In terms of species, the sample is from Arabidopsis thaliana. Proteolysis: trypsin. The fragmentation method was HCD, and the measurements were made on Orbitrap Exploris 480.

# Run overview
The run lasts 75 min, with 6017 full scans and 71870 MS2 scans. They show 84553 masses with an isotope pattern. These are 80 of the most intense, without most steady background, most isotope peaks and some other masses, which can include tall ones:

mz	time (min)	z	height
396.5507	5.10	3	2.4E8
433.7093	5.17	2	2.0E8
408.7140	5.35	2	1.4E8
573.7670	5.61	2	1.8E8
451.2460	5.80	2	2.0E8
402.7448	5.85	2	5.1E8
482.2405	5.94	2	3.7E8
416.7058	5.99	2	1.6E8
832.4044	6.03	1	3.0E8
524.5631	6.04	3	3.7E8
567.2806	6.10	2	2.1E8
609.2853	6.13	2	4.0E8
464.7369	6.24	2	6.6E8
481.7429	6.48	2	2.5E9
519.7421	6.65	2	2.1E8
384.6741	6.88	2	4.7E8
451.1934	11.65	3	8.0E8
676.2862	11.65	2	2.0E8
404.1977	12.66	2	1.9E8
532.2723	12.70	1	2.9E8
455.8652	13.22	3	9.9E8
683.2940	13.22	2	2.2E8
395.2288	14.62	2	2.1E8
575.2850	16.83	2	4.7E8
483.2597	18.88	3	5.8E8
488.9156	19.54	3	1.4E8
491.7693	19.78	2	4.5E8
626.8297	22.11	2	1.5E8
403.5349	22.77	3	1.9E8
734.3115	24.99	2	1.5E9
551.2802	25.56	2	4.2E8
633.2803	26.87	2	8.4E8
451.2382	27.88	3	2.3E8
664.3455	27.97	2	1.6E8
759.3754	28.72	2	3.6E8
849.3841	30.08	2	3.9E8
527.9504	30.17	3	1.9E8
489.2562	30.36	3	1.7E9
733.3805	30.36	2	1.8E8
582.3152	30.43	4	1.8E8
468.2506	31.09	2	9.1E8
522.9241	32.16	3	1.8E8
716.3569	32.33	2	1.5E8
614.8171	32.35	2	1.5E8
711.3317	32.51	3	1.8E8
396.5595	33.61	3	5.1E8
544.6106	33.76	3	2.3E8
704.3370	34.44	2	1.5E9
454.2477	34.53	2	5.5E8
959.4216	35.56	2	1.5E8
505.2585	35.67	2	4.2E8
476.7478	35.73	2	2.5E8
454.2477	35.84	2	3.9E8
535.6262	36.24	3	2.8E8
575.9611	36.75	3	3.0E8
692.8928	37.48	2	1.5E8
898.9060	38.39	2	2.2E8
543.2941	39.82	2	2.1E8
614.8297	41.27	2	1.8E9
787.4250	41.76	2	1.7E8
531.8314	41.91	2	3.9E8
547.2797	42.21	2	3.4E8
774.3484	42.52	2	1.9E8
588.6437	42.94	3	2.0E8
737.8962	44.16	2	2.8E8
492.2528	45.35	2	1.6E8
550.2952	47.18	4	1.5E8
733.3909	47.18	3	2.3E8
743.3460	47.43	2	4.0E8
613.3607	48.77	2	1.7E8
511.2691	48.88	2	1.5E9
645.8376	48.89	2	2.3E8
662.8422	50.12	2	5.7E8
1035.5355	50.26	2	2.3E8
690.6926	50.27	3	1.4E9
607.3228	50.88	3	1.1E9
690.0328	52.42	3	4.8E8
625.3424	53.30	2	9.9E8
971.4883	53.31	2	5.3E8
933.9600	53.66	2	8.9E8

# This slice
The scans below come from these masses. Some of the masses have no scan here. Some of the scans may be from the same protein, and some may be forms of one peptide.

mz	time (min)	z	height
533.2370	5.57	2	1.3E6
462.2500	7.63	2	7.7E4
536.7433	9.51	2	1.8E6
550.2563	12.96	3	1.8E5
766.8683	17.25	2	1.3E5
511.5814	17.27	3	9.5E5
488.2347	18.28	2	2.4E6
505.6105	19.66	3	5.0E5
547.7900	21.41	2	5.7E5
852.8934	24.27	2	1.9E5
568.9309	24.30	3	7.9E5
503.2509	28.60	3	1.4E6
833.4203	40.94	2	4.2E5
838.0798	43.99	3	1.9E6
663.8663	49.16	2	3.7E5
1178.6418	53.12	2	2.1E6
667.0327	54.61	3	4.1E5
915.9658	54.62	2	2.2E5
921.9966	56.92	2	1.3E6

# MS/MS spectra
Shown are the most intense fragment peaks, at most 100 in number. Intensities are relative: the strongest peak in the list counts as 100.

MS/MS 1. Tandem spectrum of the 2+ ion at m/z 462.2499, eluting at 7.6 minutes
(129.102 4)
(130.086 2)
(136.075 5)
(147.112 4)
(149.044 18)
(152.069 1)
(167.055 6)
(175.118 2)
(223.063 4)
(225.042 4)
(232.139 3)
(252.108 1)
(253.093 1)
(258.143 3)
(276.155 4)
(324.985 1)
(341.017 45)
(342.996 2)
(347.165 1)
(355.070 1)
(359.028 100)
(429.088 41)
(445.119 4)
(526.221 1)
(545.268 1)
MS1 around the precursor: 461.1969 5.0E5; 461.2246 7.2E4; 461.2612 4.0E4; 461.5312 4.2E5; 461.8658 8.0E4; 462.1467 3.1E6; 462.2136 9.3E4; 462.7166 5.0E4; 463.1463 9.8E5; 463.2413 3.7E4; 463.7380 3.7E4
Peptide call: DHGAVTPVK, probability 0.90
Protein: Cysteine protease RD19A (RD19A, P43296)
Fragment assignments:
147.112	y1
253.093	b2
129.102	y1-H2O
130.086	y1-NH3

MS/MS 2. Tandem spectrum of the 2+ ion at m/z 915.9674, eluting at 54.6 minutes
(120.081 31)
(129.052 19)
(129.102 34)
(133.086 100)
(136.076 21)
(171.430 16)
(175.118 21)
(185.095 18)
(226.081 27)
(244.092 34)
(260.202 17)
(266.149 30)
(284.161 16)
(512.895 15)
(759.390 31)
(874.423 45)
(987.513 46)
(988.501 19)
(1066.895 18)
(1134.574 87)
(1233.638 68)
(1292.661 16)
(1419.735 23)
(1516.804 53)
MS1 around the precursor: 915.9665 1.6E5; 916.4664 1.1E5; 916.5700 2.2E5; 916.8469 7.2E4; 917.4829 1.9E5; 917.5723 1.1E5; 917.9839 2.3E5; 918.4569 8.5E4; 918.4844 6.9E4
Peptide call: ENAPSVVFIDELDAVGR, probability 0.99
Protein: Probable inactive ATP-dependent zinc metalloprotease FTSHI 2, chloroplastic (FTSHI2, A8MPR5)
Fragment assignments:
175.118	y1
759.390	y7
874.423	y8
987.513	y9
1134.574	y10
1233.638	y11
1419.735	y13
1516.804	y14
244.092	b2
226.081	b2-H2O
266.149	int PSV-H2O
284.161	int PSV
120.081	imm F

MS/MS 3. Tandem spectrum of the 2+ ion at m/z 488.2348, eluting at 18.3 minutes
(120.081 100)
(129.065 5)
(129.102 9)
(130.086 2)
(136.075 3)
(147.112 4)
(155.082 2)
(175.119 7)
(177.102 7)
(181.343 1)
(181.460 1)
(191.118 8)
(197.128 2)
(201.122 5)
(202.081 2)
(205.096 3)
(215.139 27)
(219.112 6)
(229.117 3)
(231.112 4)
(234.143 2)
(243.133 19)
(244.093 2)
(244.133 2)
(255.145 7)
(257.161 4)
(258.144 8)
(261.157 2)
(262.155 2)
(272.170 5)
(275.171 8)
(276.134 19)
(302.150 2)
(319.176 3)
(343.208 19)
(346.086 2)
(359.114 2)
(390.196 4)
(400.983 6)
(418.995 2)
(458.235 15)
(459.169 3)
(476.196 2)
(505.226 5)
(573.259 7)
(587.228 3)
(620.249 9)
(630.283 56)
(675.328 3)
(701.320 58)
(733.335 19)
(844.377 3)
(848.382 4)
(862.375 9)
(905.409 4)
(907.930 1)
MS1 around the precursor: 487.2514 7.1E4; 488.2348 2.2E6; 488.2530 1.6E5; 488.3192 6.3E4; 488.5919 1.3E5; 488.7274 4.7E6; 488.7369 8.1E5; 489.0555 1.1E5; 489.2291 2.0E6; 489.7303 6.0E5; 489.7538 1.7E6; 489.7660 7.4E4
Peptide call: LEIDDDQK, probability 0.99
Protein: Small ribosomal subunit protein eS6y (RPS6B, P51430) (or a close relative)
Fragment assignments:
147.112	y1
275.171	y2
390.196	y3
505.226	y4
620.249	y5
733.335	y6
862.375	y7
243.133	b2
129.102	y1-H2O
130.086	y1-NH3
257.161	y2-H2O
258.144	y2-NH3
215.139	a2
346.086	int DDD
459.169	int IDDD

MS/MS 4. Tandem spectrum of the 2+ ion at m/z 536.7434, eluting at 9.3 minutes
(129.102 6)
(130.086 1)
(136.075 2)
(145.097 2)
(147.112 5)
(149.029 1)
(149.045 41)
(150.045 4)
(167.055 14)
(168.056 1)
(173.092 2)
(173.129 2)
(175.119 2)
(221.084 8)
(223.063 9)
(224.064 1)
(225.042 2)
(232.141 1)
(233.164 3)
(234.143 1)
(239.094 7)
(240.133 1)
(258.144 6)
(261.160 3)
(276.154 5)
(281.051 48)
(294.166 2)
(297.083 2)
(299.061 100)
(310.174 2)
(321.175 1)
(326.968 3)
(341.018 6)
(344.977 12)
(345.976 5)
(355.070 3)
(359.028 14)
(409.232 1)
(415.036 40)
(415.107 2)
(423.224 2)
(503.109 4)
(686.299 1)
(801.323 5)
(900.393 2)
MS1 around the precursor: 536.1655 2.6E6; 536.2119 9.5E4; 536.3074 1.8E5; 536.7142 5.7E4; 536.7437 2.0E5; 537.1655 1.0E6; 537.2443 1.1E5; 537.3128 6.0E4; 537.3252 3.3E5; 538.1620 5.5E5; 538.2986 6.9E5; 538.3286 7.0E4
Peptide call: KEYDESSSK, probability 0.90
Protein: Glucosidase 2 subunit beta (PSL4, Q9FM96)
Fragment assignments:
147.112	y1
234.143	y2
321.175	y3
258.144	b2
129.102	y1-H2O
130.086	y1-NH3
240.133	b2-H2O
136.075	imm Y

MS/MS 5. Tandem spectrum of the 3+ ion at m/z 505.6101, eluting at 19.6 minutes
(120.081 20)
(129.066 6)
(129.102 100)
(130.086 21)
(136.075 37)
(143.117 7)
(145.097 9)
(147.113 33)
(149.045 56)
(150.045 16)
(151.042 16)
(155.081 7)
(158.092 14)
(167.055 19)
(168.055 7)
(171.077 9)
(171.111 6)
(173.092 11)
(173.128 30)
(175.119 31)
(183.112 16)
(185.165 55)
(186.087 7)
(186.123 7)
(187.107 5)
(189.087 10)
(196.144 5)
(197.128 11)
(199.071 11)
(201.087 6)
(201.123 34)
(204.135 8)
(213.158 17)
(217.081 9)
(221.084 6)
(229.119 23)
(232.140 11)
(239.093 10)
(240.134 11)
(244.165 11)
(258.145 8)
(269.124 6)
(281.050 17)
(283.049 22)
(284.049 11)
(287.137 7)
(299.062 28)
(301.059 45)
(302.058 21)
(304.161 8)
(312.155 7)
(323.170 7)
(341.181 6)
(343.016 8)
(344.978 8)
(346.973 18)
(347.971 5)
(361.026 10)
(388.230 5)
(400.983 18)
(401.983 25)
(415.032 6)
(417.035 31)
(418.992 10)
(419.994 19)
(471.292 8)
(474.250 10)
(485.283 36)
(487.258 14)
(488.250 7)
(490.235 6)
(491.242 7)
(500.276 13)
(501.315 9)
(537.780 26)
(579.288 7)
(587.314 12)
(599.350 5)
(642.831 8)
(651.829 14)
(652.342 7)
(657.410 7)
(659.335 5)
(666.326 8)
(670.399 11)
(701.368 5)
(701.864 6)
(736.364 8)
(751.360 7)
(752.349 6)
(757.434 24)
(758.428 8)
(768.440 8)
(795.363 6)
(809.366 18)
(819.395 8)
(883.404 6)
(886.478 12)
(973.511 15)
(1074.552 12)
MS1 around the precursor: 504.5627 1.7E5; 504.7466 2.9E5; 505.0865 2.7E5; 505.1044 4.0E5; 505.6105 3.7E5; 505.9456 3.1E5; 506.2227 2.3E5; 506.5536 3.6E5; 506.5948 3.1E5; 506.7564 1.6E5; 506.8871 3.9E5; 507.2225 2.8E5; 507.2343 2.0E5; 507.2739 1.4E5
Peptide call: IVEVTSESGKPVNR, probability 0.99
Protein: hypothetical protein (AT9943_LOCUS18402, A0A7G2F7C9)
Fragment assignments:
175.119	y1
388.230	y3
485.283	y4
670.399	y6
757.434	y7
886.478	y8
973.511	y9
487.258	y9^2
1074.552	y10
537.780	y10^2
587.314	y11^2
651.829	y12^2
701.368	y13^2
213.158	b2
158.092	y1-NH3
642.831	y12-H2O^2
185.165	a2
701.864	y13^2 13C

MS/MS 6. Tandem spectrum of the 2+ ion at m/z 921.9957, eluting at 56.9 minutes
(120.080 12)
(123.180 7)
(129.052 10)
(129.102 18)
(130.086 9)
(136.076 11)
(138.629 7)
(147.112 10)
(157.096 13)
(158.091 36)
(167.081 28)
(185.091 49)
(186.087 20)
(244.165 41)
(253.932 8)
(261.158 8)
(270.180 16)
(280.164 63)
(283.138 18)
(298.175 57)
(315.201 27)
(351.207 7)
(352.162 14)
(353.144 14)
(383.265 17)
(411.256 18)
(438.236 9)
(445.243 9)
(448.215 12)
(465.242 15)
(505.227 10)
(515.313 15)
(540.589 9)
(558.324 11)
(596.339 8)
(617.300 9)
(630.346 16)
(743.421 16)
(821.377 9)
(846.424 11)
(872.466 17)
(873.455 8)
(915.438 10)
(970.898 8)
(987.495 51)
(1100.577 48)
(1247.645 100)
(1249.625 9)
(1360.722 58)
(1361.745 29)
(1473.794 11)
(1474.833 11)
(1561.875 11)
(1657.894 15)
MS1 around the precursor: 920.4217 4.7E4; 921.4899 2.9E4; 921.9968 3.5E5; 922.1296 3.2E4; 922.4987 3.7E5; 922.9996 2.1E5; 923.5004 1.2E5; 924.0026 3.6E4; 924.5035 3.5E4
Peptide call: NAPSIIFIDEIDSIAPK, probability 0.99
Protein: Cell division control protein 48 homolog A (CDC48A, P54609) (or a close relative)
Fragment assignments:
147.112	y1
244.165	y2
315.201	y3
515.313	y5
630.346	y6
743.421	y7
872.466	y8
987.495	y9
1247.645	y11
1360.722	y12
1473.794	y13
1657.894	y15
186.087	b2
283.138	b3
596.339	b6
129.102	y1-H2O
130.086	y1-NH3
298.175	y3-NH3
411.256	y4-NH3
352.162	b4-H2O
353.144	b4-NH3
465.242	b5-H2O
158.091	a2
157.096	int PS-CO
167.081	int PS-H2O
185.091	int PS
261.158	int IF
505.227	int FIDE
558.324	int PSIIF
120.080	imm F

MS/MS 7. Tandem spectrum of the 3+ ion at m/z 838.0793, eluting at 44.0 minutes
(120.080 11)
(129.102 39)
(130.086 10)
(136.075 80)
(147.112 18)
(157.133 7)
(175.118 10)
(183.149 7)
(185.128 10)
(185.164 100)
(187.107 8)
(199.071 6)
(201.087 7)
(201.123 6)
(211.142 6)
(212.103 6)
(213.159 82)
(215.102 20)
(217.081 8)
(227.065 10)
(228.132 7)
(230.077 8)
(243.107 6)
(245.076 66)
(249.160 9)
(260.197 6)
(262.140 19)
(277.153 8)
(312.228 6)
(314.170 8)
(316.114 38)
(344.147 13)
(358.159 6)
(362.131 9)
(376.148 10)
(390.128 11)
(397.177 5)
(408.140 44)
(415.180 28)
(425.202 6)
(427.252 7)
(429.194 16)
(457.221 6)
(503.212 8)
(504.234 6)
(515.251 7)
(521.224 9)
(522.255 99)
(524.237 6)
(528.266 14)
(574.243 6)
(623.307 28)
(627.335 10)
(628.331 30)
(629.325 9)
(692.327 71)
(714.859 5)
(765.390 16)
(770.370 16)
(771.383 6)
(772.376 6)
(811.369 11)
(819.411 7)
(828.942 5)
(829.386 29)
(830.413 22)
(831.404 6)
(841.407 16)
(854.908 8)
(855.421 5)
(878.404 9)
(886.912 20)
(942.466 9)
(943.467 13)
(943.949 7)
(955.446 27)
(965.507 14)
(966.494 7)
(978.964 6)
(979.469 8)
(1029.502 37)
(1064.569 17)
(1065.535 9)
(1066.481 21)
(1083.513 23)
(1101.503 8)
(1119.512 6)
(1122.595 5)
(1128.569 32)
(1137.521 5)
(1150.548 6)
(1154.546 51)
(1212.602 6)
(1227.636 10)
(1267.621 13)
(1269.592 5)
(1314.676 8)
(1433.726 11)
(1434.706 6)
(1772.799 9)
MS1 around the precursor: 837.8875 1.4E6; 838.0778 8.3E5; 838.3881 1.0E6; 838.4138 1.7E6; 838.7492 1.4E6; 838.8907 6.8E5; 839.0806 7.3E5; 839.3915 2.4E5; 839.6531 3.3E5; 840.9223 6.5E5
Peptide call: LVVDEAINDDNSVVSLHPATM[Oxidation]EK, probability 0.85; or LVVDEAINDDNSVVSLHPSTMEK, probability 0.10
Another sequence also explains some of the peaks.
Protein: Cell division control protein 48 homolog A (CDC48A, P54609)
Fragment assignments, assuming the first:
147.112	y1
212.103	y3^2
524.237	y4
692.327	y6
829.386	y7
942.466	y8
1029.502	y9
515.251	y9^2
1128.569	y10
1227.636	y11
1314.676	y12
714.859	y13^2
772.376	y14^2
1772.799	y16
886.912	y16^2
943.467	y17^2
978.964	y18^2
1150.548	y21^2
213.159	b2
312.228	b3
427.252	b4
627.335	b6
129.102	y1-H2O
130.086	y1-NH3
628.331	y6-CH4SO
765.390	y7-CH4SO
811.369	y7-H2O
965.507	y9-CH4SO
1064.569	y10-CH4SO
854.908	y16-CH4SO^2
878.404	y16-NH3^2
185.164	a2
314.170	int VVD
316.114	int DEA
344.147	int VDE
415.180	int VDEA
429.194	int DEAI
979.469	y18^2 13C
Another precursor seems to contribute: EDYLAQNAFTPYDK, charge 2, m/z 837.89; its peaks: b2 245.076, y2 262.140, b3 408.140, y3 425.202, b4 521.224, y4 522.255, y5 623.307, y6 770.370, y7 841.407, y8 955.446, y9 1083.513, y10 1154.546, y11 1267.621

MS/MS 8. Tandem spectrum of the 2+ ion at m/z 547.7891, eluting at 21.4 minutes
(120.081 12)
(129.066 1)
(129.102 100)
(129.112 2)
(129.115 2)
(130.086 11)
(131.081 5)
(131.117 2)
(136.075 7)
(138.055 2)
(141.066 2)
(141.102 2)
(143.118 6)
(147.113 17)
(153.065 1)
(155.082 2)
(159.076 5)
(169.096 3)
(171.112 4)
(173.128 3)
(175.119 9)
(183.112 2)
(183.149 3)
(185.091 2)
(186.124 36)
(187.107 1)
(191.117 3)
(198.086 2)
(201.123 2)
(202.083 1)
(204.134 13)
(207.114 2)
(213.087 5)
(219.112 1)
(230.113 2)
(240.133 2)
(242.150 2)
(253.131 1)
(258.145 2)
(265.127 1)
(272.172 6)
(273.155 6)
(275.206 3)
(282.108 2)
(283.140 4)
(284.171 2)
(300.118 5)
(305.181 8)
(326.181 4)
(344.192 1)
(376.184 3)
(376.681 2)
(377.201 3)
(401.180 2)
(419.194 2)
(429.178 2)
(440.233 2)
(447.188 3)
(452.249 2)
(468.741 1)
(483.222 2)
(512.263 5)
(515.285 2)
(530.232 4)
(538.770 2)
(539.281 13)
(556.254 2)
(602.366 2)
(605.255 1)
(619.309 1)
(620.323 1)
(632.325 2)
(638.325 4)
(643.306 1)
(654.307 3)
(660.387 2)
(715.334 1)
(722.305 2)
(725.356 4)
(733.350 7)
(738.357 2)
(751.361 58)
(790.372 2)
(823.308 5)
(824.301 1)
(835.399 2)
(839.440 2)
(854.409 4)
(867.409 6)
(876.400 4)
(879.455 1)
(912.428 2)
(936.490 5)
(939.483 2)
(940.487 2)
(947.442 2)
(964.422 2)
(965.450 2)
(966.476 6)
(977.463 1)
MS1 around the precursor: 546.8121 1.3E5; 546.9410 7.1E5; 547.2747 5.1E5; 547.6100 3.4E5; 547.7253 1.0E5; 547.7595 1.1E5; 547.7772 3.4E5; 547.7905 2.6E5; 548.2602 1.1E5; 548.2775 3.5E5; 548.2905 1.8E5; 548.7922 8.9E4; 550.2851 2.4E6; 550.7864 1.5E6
Peptide call: KVEDFVTEK, probability 0.90
Protein: Glucosidase 2 subunit beta (PSL4, Q9FM96)
Fragment assignments:
147.113	y1
377.201	y3
738.357	y6
867.409	y7
966.476	y8
619.309	b5
129.102	y1-H2O
130.086	y1-NH3
258.145	y2-H2O
539.281	precursor-NH3^2
120.081	imm F

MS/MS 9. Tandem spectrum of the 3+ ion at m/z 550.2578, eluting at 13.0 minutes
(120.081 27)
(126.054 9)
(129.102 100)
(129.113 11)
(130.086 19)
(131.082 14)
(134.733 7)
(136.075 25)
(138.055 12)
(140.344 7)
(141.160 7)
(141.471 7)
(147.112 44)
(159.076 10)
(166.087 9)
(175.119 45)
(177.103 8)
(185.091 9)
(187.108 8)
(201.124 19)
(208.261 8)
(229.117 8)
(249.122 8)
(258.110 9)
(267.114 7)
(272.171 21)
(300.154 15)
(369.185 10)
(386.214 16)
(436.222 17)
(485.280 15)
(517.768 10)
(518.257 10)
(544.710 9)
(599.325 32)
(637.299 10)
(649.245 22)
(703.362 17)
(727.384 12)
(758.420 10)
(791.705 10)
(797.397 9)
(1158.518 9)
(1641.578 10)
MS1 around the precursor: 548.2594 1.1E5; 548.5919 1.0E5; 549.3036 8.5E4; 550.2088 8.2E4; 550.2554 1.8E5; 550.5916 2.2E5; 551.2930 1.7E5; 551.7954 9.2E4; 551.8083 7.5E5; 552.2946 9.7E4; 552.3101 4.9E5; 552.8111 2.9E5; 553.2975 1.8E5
Peptide call: M[Oxidation]KEEDVSSQNVNPR, probability 0.98
Protein: Uncharacterized protein (AN1_LOCUS1855, A0A654EBN1)
Fragment assignments:
175.119	y1
272.171	y2
386.214	y3
485.280	y4
599.325	y5
727.384	y6
649.245	b5
369.185	y3-NH3
129.113	imm R

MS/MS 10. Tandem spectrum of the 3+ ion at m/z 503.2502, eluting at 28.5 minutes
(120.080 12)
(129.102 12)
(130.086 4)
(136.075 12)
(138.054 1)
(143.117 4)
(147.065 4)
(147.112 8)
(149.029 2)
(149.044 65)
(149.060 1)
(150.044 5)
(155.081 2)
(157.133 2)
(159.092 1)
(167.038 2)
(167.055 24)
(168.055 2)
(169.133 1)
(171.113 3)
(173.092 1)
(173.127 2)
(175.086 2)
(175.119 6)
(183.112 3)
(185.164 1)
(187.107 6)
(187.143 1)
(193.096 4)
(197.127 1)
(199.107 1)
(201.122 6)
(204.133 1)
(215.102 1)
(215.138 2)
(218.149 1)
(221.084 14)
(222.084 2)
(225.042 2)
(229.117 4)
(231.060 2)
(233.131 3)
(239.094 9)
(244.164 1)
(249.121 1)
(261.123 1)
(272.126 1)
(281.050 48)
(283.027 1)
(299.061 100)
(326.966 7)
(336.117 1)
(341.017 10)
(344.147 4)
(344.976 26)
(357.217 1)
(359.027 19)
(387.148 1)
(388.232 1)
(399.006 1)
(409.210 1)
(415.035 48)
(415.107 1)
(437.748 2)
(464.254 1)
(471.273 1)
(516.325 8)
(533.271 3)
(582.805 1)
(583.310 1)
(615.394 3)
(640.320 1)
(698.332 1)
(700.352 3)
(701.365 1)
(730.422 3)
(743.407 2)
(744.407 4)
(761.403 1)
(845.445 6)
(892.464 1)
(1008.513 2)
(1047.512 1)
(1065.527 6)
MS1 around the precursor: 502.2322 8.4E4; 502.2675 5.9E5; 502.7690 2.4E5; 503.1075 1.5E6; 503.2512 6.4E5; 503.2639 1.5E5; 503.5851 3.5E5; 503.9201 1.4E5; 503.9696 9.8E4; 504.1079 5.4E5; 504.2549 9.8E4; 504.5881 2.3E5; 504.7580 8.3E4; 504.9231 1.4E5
Peptide call: LDDVGYDDVGGVRK, probability 0.90
Protein: Cell division control protein 48 homolog A (CDC48A, P54609)
Fragment assignments:
147.112	y1
516.325	y5
615.394	y6
730.422	y7
845.445	y8
1008.513	y9
1065.527	y10
533.271	y10^2
582.805	y11^2
640.320	y12^2
229.117	b2
344.147	b3
129.102	y1-H2O
130.086	y1-NH3
1047.512	y10-H2O
201.122	a2
136.075	imm Y
583.310	y11^2 13C

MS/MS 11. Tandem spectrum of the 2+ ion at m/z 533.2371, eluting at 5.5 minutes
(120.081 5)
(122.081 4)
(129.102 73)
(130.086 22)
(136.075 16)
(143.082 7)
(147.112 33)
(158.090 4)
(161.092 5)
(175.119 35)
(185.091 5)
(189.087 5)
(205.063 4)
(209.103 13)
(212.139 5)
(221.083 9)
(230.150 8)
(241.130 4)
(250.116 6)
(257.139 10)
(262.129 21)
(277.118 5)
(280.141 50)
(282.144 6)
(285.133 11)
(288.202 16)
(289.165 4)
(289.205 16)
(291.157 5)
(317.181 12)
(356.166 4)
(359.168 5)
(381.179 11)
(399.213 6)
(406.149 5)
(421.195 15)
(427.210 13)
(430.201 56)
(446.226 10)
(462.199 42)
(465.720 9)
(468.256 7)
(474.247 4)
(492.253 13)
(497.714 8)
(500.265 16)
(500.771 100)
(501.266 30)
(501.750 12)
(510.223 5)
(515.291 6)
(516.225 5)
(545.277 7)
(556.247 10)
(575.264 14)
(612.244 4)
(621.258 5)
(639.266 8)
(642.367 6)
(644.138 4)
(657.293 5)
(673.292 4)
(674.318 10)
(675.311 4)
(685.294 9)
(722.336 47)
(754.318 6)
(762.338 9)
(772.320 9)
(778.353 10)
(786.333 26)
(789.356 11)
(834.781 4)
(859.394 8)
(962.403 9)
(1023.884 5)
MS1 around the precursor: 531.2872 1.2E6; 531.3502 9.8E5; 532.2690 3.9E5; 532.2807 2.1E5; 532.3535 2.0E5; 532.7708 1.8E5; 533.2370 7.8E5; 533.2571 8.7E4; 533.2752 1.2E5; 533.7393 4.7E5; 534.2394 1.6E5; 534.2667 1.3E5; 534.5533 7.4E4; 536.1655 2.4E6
Peptide call: AAHFEESM[Oxidation]K, probability 0.99
Protein: Cell division control protein 48 homolog A (CDC48A, P54609) (or a close relative)
Fragment assignments:
147.112	y1
381.179	y3
510.223	y4
639.266	y5
786.333	y6
462.199	y7^2
497.714	y8^2
143.082	b2
280.141	b3
427.210	b4
556.247	b5
685.294	b6
772.320	b7
129.102	y1-H2O
130.086	y1-NH3
230.150	y2-CH4SO
277.118	y2-NH3
317.181	y3-CH4SO
446.226	y4-CH4SO
575.264	y5-CH4SO
621.258	y5-H2O
722.336	y6-CH4SO
859.394	y7-CH4SO
430.201	y7-CH4SO^2
465.720	y8-CH4SO^2
262.129	b3-H2O
754.318	b7-H2O
399.213	a4
120.081	imm F

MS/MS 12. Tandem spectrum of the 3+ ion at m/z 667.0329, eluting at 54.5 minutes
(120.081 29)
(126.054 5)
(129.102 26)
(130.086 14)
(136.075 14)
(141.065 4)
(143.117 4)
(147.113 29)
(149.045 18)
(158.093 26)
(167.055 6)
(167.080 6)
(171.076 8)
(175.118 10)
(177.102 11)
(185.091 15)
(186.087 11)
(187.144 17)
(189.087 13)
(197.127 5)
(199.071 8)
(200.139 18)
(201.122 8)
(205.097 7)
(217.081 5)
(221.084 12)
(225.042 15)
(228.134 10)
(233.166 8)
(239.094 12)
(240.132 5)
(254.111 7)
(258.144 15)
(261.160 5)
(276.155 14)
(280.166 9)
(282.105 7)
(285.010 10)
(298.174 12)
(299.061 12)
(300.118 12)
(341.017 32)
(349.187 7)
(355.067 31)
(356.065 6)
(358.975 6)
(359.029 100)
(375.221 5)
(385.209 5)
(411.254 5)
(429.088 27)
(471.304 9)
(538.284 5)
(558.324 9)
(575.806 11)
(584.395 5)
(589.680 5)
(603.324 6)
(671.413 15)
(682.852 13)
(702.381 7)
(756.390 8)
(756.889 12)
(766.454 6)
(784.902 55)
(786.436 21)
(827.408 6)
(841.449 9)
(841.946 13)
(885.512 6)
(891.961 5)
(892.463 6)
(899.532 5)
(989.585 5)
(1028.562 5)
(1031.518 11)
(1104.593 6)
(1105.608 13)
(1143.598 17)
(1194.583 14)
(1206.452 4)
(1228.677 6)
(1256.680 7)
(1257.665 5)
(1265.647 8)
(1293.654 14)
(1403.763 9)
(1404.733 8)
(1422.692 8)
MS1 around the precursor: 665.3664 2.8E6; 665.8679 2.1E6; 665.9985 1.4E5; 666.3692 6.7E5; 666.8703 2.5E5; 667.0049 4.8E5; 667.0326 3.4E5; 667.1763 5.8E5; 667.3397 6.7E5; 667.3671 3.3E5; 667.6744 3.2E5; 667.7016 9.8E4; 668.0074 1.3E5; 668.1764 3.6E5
Compared with scan 6, the neutral mass is about 156.10 Da heavier. Recurring here: scan 6's b2. Shifted by that mass: that scan's y3 to 471.304 (y4 here), y5 to 671.413 (y6 here), y6 to 786.436 (y7 here), y7 to 899.532 (y8 here), y8 to 1028.562 (y9 here).
Peptide call: NAPSIIFIDEIDSIAPKR, probability 0.99
Protein: Cell division control protein 48 homolog A (CDC48A, P54609) (or a close relative)
Fragment assignments:
175.118	y1
471.304	y4
584.395	y5
671.413	y6
786.436	y7
899.532	y8
1028.562	y9
1143.598	y10
1256.680	y11
1403.763	y12
702.381	y12^2
186.087	b2
385.209	y7-NH3^2
158.093	a2
120.081	imm F

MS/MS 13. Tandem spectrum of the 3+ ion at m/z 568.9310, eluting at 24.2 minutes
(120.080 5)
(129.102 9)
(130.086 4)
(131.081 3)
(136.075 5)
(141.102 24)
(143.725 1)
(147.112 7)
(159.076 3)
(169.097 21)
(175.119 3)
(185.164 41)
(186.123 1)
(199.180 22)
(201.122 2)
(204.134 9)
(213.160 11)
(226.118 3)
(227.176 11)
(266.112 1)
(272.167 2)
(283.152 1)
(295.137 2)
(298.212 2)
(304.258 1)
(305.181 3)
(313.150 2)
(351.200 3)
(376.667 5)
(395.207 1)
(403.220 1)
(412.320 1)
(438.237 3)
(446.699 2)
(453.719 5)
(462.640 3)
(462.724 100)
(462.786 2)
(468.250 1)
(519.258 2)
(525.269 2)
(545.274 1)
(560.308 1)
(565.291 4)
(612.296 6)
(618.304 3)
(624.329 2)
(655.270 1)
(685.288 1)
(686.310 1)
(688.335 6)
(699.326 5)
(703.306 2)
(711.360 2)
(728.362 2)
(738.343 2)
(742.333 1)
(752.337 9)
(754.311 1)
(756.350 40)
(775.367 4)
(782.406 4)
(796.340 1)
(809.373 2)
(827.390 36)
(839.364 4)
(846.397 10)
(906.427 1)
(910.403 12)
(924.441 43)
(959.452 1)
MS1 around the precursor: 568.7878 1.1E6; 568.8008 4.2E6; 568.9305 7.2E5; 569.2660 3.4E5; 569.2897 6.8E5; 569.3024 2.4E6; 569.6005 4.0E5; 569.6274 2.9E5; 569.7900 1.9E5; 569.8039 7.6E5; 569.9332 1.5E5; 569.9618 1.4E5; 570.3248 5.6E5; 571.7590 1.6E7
Peptide call: TGGLM[Oxidation]KEEDYPYTGK, probability 0.90
Protein: Cysteine protease RD19A (RD19A, P43296)
Fragment assignments:
147.112	y1
204.134	y2
305.181	y3
565.291	y5
283.152	y5^2
728.362	y6
159.076	b2
129.102	y1-H2O
130.086	y1-NH3
186.123	y2-H2O
131.081	a2
136.075	imm Y

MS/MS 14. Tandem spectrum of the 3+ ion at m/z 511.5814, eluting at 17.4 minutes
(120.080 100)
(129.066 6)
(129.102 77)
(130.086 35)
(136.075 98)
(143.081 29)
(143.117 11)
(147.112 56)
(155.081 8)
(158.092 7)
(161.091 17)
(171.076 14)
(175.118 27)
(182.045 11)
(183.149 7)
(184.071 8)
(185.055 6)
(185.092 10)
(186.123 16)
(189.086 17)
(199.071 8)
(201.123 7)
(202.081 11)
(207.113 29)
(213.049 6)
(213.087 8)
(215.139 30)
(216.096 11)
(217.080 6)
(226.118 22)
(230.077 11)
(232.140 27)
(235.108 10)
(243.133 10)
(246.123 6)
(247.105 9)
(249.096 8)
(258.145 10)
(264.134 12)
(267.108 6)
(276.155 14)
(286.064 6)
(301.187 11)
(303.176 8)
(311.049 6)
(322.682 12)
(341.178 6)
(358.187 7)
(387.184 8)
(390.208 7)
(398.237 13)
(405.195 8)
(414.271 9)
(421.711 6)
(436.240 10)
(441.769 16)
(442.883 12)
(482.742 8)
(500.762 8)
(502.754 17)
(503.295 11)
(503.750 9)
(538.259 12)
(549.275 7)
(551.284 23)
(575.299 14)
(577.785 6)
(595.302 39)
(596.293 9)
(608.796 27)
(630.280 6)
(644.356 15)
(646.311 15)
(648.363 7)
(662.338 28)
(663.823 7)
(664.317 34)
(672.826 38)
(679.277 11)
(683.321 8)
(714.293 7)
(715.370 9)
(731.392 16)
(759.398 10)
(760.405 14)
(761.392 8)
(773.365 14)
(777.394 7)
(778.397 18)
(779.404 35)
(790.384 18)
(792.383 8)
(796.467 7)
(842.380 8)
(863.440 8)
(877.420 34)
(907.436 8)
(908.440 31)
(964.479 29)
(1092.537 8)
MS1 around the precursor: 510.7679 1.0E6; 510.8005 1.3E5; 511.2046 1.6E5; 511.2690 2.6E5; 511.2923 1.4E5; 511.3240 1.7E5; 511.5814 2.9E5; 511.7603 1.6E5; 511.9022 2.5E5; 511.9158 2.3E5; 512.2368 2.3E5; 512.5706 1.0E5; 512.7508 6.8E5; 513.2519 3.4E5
Peptide call: STQDTERPDLGSAR, probability 0.99
Protein: Electron transfer flavoprotein subunit alpha, mitochondrial (ETFA, Q9C6I6)
Fragment assignments:
175.118	y1
390.208	y4
503.295	y5
715.370	y7
358.187	y7^2
436.240	y8^2
500.762	y9^2
551.284	y10^2
608.796	y11^2
672.826	y12^2
189.086	b2
158.092	y1-NH3
663.823	y12-H2O^2
664.317	y12-NH3^2
171.076	b2-H2O
161.091	a2

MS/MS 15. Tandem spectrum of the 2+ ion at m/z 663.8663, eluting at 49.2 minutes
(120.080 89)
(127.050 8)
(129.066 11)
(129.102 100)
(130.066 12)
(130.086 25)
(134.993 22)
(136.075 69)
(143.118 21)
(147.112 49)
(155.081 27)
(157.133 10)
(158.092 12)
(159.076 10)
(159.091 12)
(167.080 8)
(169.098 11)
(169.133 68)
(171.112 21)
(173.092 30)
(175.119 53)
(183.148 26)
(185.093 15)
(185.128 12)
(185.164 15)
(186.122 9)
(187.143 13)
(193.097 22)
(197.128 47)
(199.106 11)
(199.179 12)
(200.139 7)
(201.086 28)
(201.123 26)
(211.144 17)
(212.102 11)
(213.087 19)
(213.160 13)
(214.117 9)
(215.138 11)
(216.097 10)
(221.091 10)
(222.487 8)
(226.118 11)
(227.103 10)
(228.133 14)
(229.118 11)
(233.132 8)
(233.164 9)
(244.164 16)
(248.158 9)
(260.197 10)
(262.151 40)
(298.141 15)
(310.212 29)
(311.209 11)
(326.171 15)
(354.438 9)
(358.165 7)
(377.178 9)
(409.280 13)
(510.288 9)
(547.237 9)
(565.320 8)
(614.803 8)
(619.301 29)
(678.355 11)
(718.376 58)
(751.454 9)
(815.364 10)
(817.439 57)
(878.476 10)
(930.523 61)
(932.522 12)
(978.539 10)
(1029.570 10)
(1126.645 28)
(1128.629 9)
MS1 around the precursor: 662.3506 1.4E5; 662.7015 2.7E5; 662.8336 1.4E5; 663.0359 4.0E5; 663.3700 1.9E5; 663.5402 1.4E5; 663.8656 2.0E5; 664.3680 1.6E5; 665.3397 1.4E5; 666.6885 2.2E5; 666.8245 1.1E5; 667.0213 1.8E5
Peptide call: AEPVLVVLEDSR, probability 0.99
Protein: Probable inactive ATP-dependent zinc metalloprotease FTSHI 2, chloroplastic (FTSHI2, A8MPR5)
Fragment assignments:
175.119	y1
262.151	y2
377.178	y3
619.301	y5
718.376	y6
817.439	y7
930.523	y8
1126.645	y10
201.086	b2
298.141	b3
510.288	b5
158.092	y1-NH3
173.092	a2
310.212	int PVL
326.171	int EPV
409.280	int PVLV

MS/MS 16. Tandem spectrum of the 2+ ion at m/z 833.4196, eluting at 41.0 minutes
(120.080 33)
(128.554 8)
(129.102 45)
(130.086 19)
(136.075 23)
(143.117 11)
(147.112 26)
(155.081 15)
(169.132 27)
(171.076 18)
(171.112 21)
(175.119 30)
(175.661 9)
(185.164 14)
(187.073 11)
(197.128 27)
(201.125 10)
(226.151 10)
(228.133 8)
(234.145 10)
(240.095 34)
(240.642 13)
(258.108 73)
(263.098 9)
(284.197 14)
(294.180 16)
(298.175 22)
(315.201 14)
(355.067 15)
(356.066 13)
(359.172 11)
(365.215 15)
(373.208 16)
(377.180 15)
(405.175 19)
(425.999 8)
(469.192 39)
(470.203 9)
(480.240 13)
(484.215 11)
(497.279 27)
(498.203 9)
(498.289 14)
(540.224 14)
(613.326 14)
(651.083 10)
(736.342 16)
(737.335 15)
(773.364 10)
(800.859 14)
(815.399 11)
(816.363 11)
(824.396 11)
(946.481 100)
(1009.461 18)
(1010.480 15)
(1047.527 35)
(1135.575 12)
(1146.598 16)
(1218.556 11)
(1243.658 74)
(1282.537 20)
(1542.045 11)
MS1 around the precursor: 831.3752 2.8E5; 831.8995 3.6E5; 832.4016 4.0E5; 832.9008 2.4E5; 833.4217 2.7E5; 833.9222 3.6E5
Peptide call: STSFPVTPITANSESK, probability 0.90
Protein: Electron transfer flavoprotein subunit alpha, mitochondrial (ETFA, Q9C6I6)
Fragment assignments:
147.112	y1
234.145	y2
736.342	y7
946.481	y9
1047.527	y10
1146.598	y11
1243.658	y12
129.102	y1-H2O
130.086	y1-NH3
613.326	y12-H2O^2
171.076	b2-H2O
258.108	b3-H2O
405.175	b4-H2O
298.175	int PVT
120.080	imm F

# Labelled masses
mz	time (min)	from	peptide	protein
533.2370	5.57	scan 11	AAHFEESM[Oxidation]K	CDC48A (or a close relative)
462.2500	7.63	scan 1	DHGAVTPVK	RD19A
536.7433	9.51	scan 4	KEYDESSSK	PSL4
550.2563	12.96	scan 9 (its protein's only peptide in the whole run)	M[Oxidation]KEEDVSSQNVNPR	Uncharacterized protein (A0A654EBN1) (rests on one peptide)
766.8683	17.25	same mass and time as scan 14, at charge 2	STQDTERPDLGSAR	ETFA
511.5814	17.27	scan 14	STQDTERPDLGSAR	ETFA
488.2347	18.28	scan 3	LEIDDDQK	RPS6B (or a close relative)
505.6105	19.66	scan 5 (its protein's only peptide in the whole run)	IVEVTSESGKPVNR	hypothetical protein (A0A7G2F7C9) (rests on one peptide)
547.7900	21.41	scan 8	KVEDFVTEK	PSL4
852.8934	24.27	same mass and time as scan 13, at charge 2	TGGLM[Oxidation]KEEDYPYTGK	RD19A
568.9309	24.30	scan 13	TGGLM[Oxidation]KEEDYPYTGK	RD19A
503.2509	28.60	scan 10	LDDVGYDDVGGVRK	CDC48A
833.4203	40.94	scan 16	STSFPVTPITANSESK	ETFA
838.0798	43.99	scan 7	LVVDEAINDDNSVVSLHPATM[Oxidation]EK	CDC48A
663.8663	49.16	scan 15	AEPVLVVLEDSR	FTSHI2
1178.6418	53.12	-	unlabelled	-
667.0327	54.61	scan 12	NAPSIIFIDEIDSIAPKR	CDC48A (or a close relative)
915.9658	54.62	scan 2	ENAPSVVFIDELDAVGR	FTSHI2
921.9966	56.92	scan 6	NAPSIIFIDEIDSIAPK	CDC48A (or a close relative)

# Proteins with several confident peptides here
- Scans 1 and 13: 2 peptides of Cysteine protease RD19A (RD19A, P43296). These scans cover residues 143-151 and 221-235 of its 368 residues.
- Scans 2 and 15: 2 peptides of Probable inactive ATP-dependent zinc metalloprotease FTSHI 2, chloroplastic (FTSHI2, A8MPR5). These scans cover residues 145-156 and 500-516 of its 876 residues.
- Scans 4 and 8: 2 peptides of Glucosidase 2 subunit beta (PSL4, Q9FM96). These scans cover residues 337-345 and 489-497 of its 647 residues.
- Scans 6, 7, 10, 11 and 12: 5 peptides of Cell division control protein 48 homolog A (CDC48A, P54609). These scans cover residues 30-52, 201-214, 299-316 and 737-745 of its 809 residues. 3 of the peptides could also come from a close relative.
- Scans 14 and 16: 2 peptides of Electron transfer flavoprotein subunit alpha, mitochondrial (ETFA, Q9C6I6). These scans cover residues 191-206 and 232-245 of its 363 residues.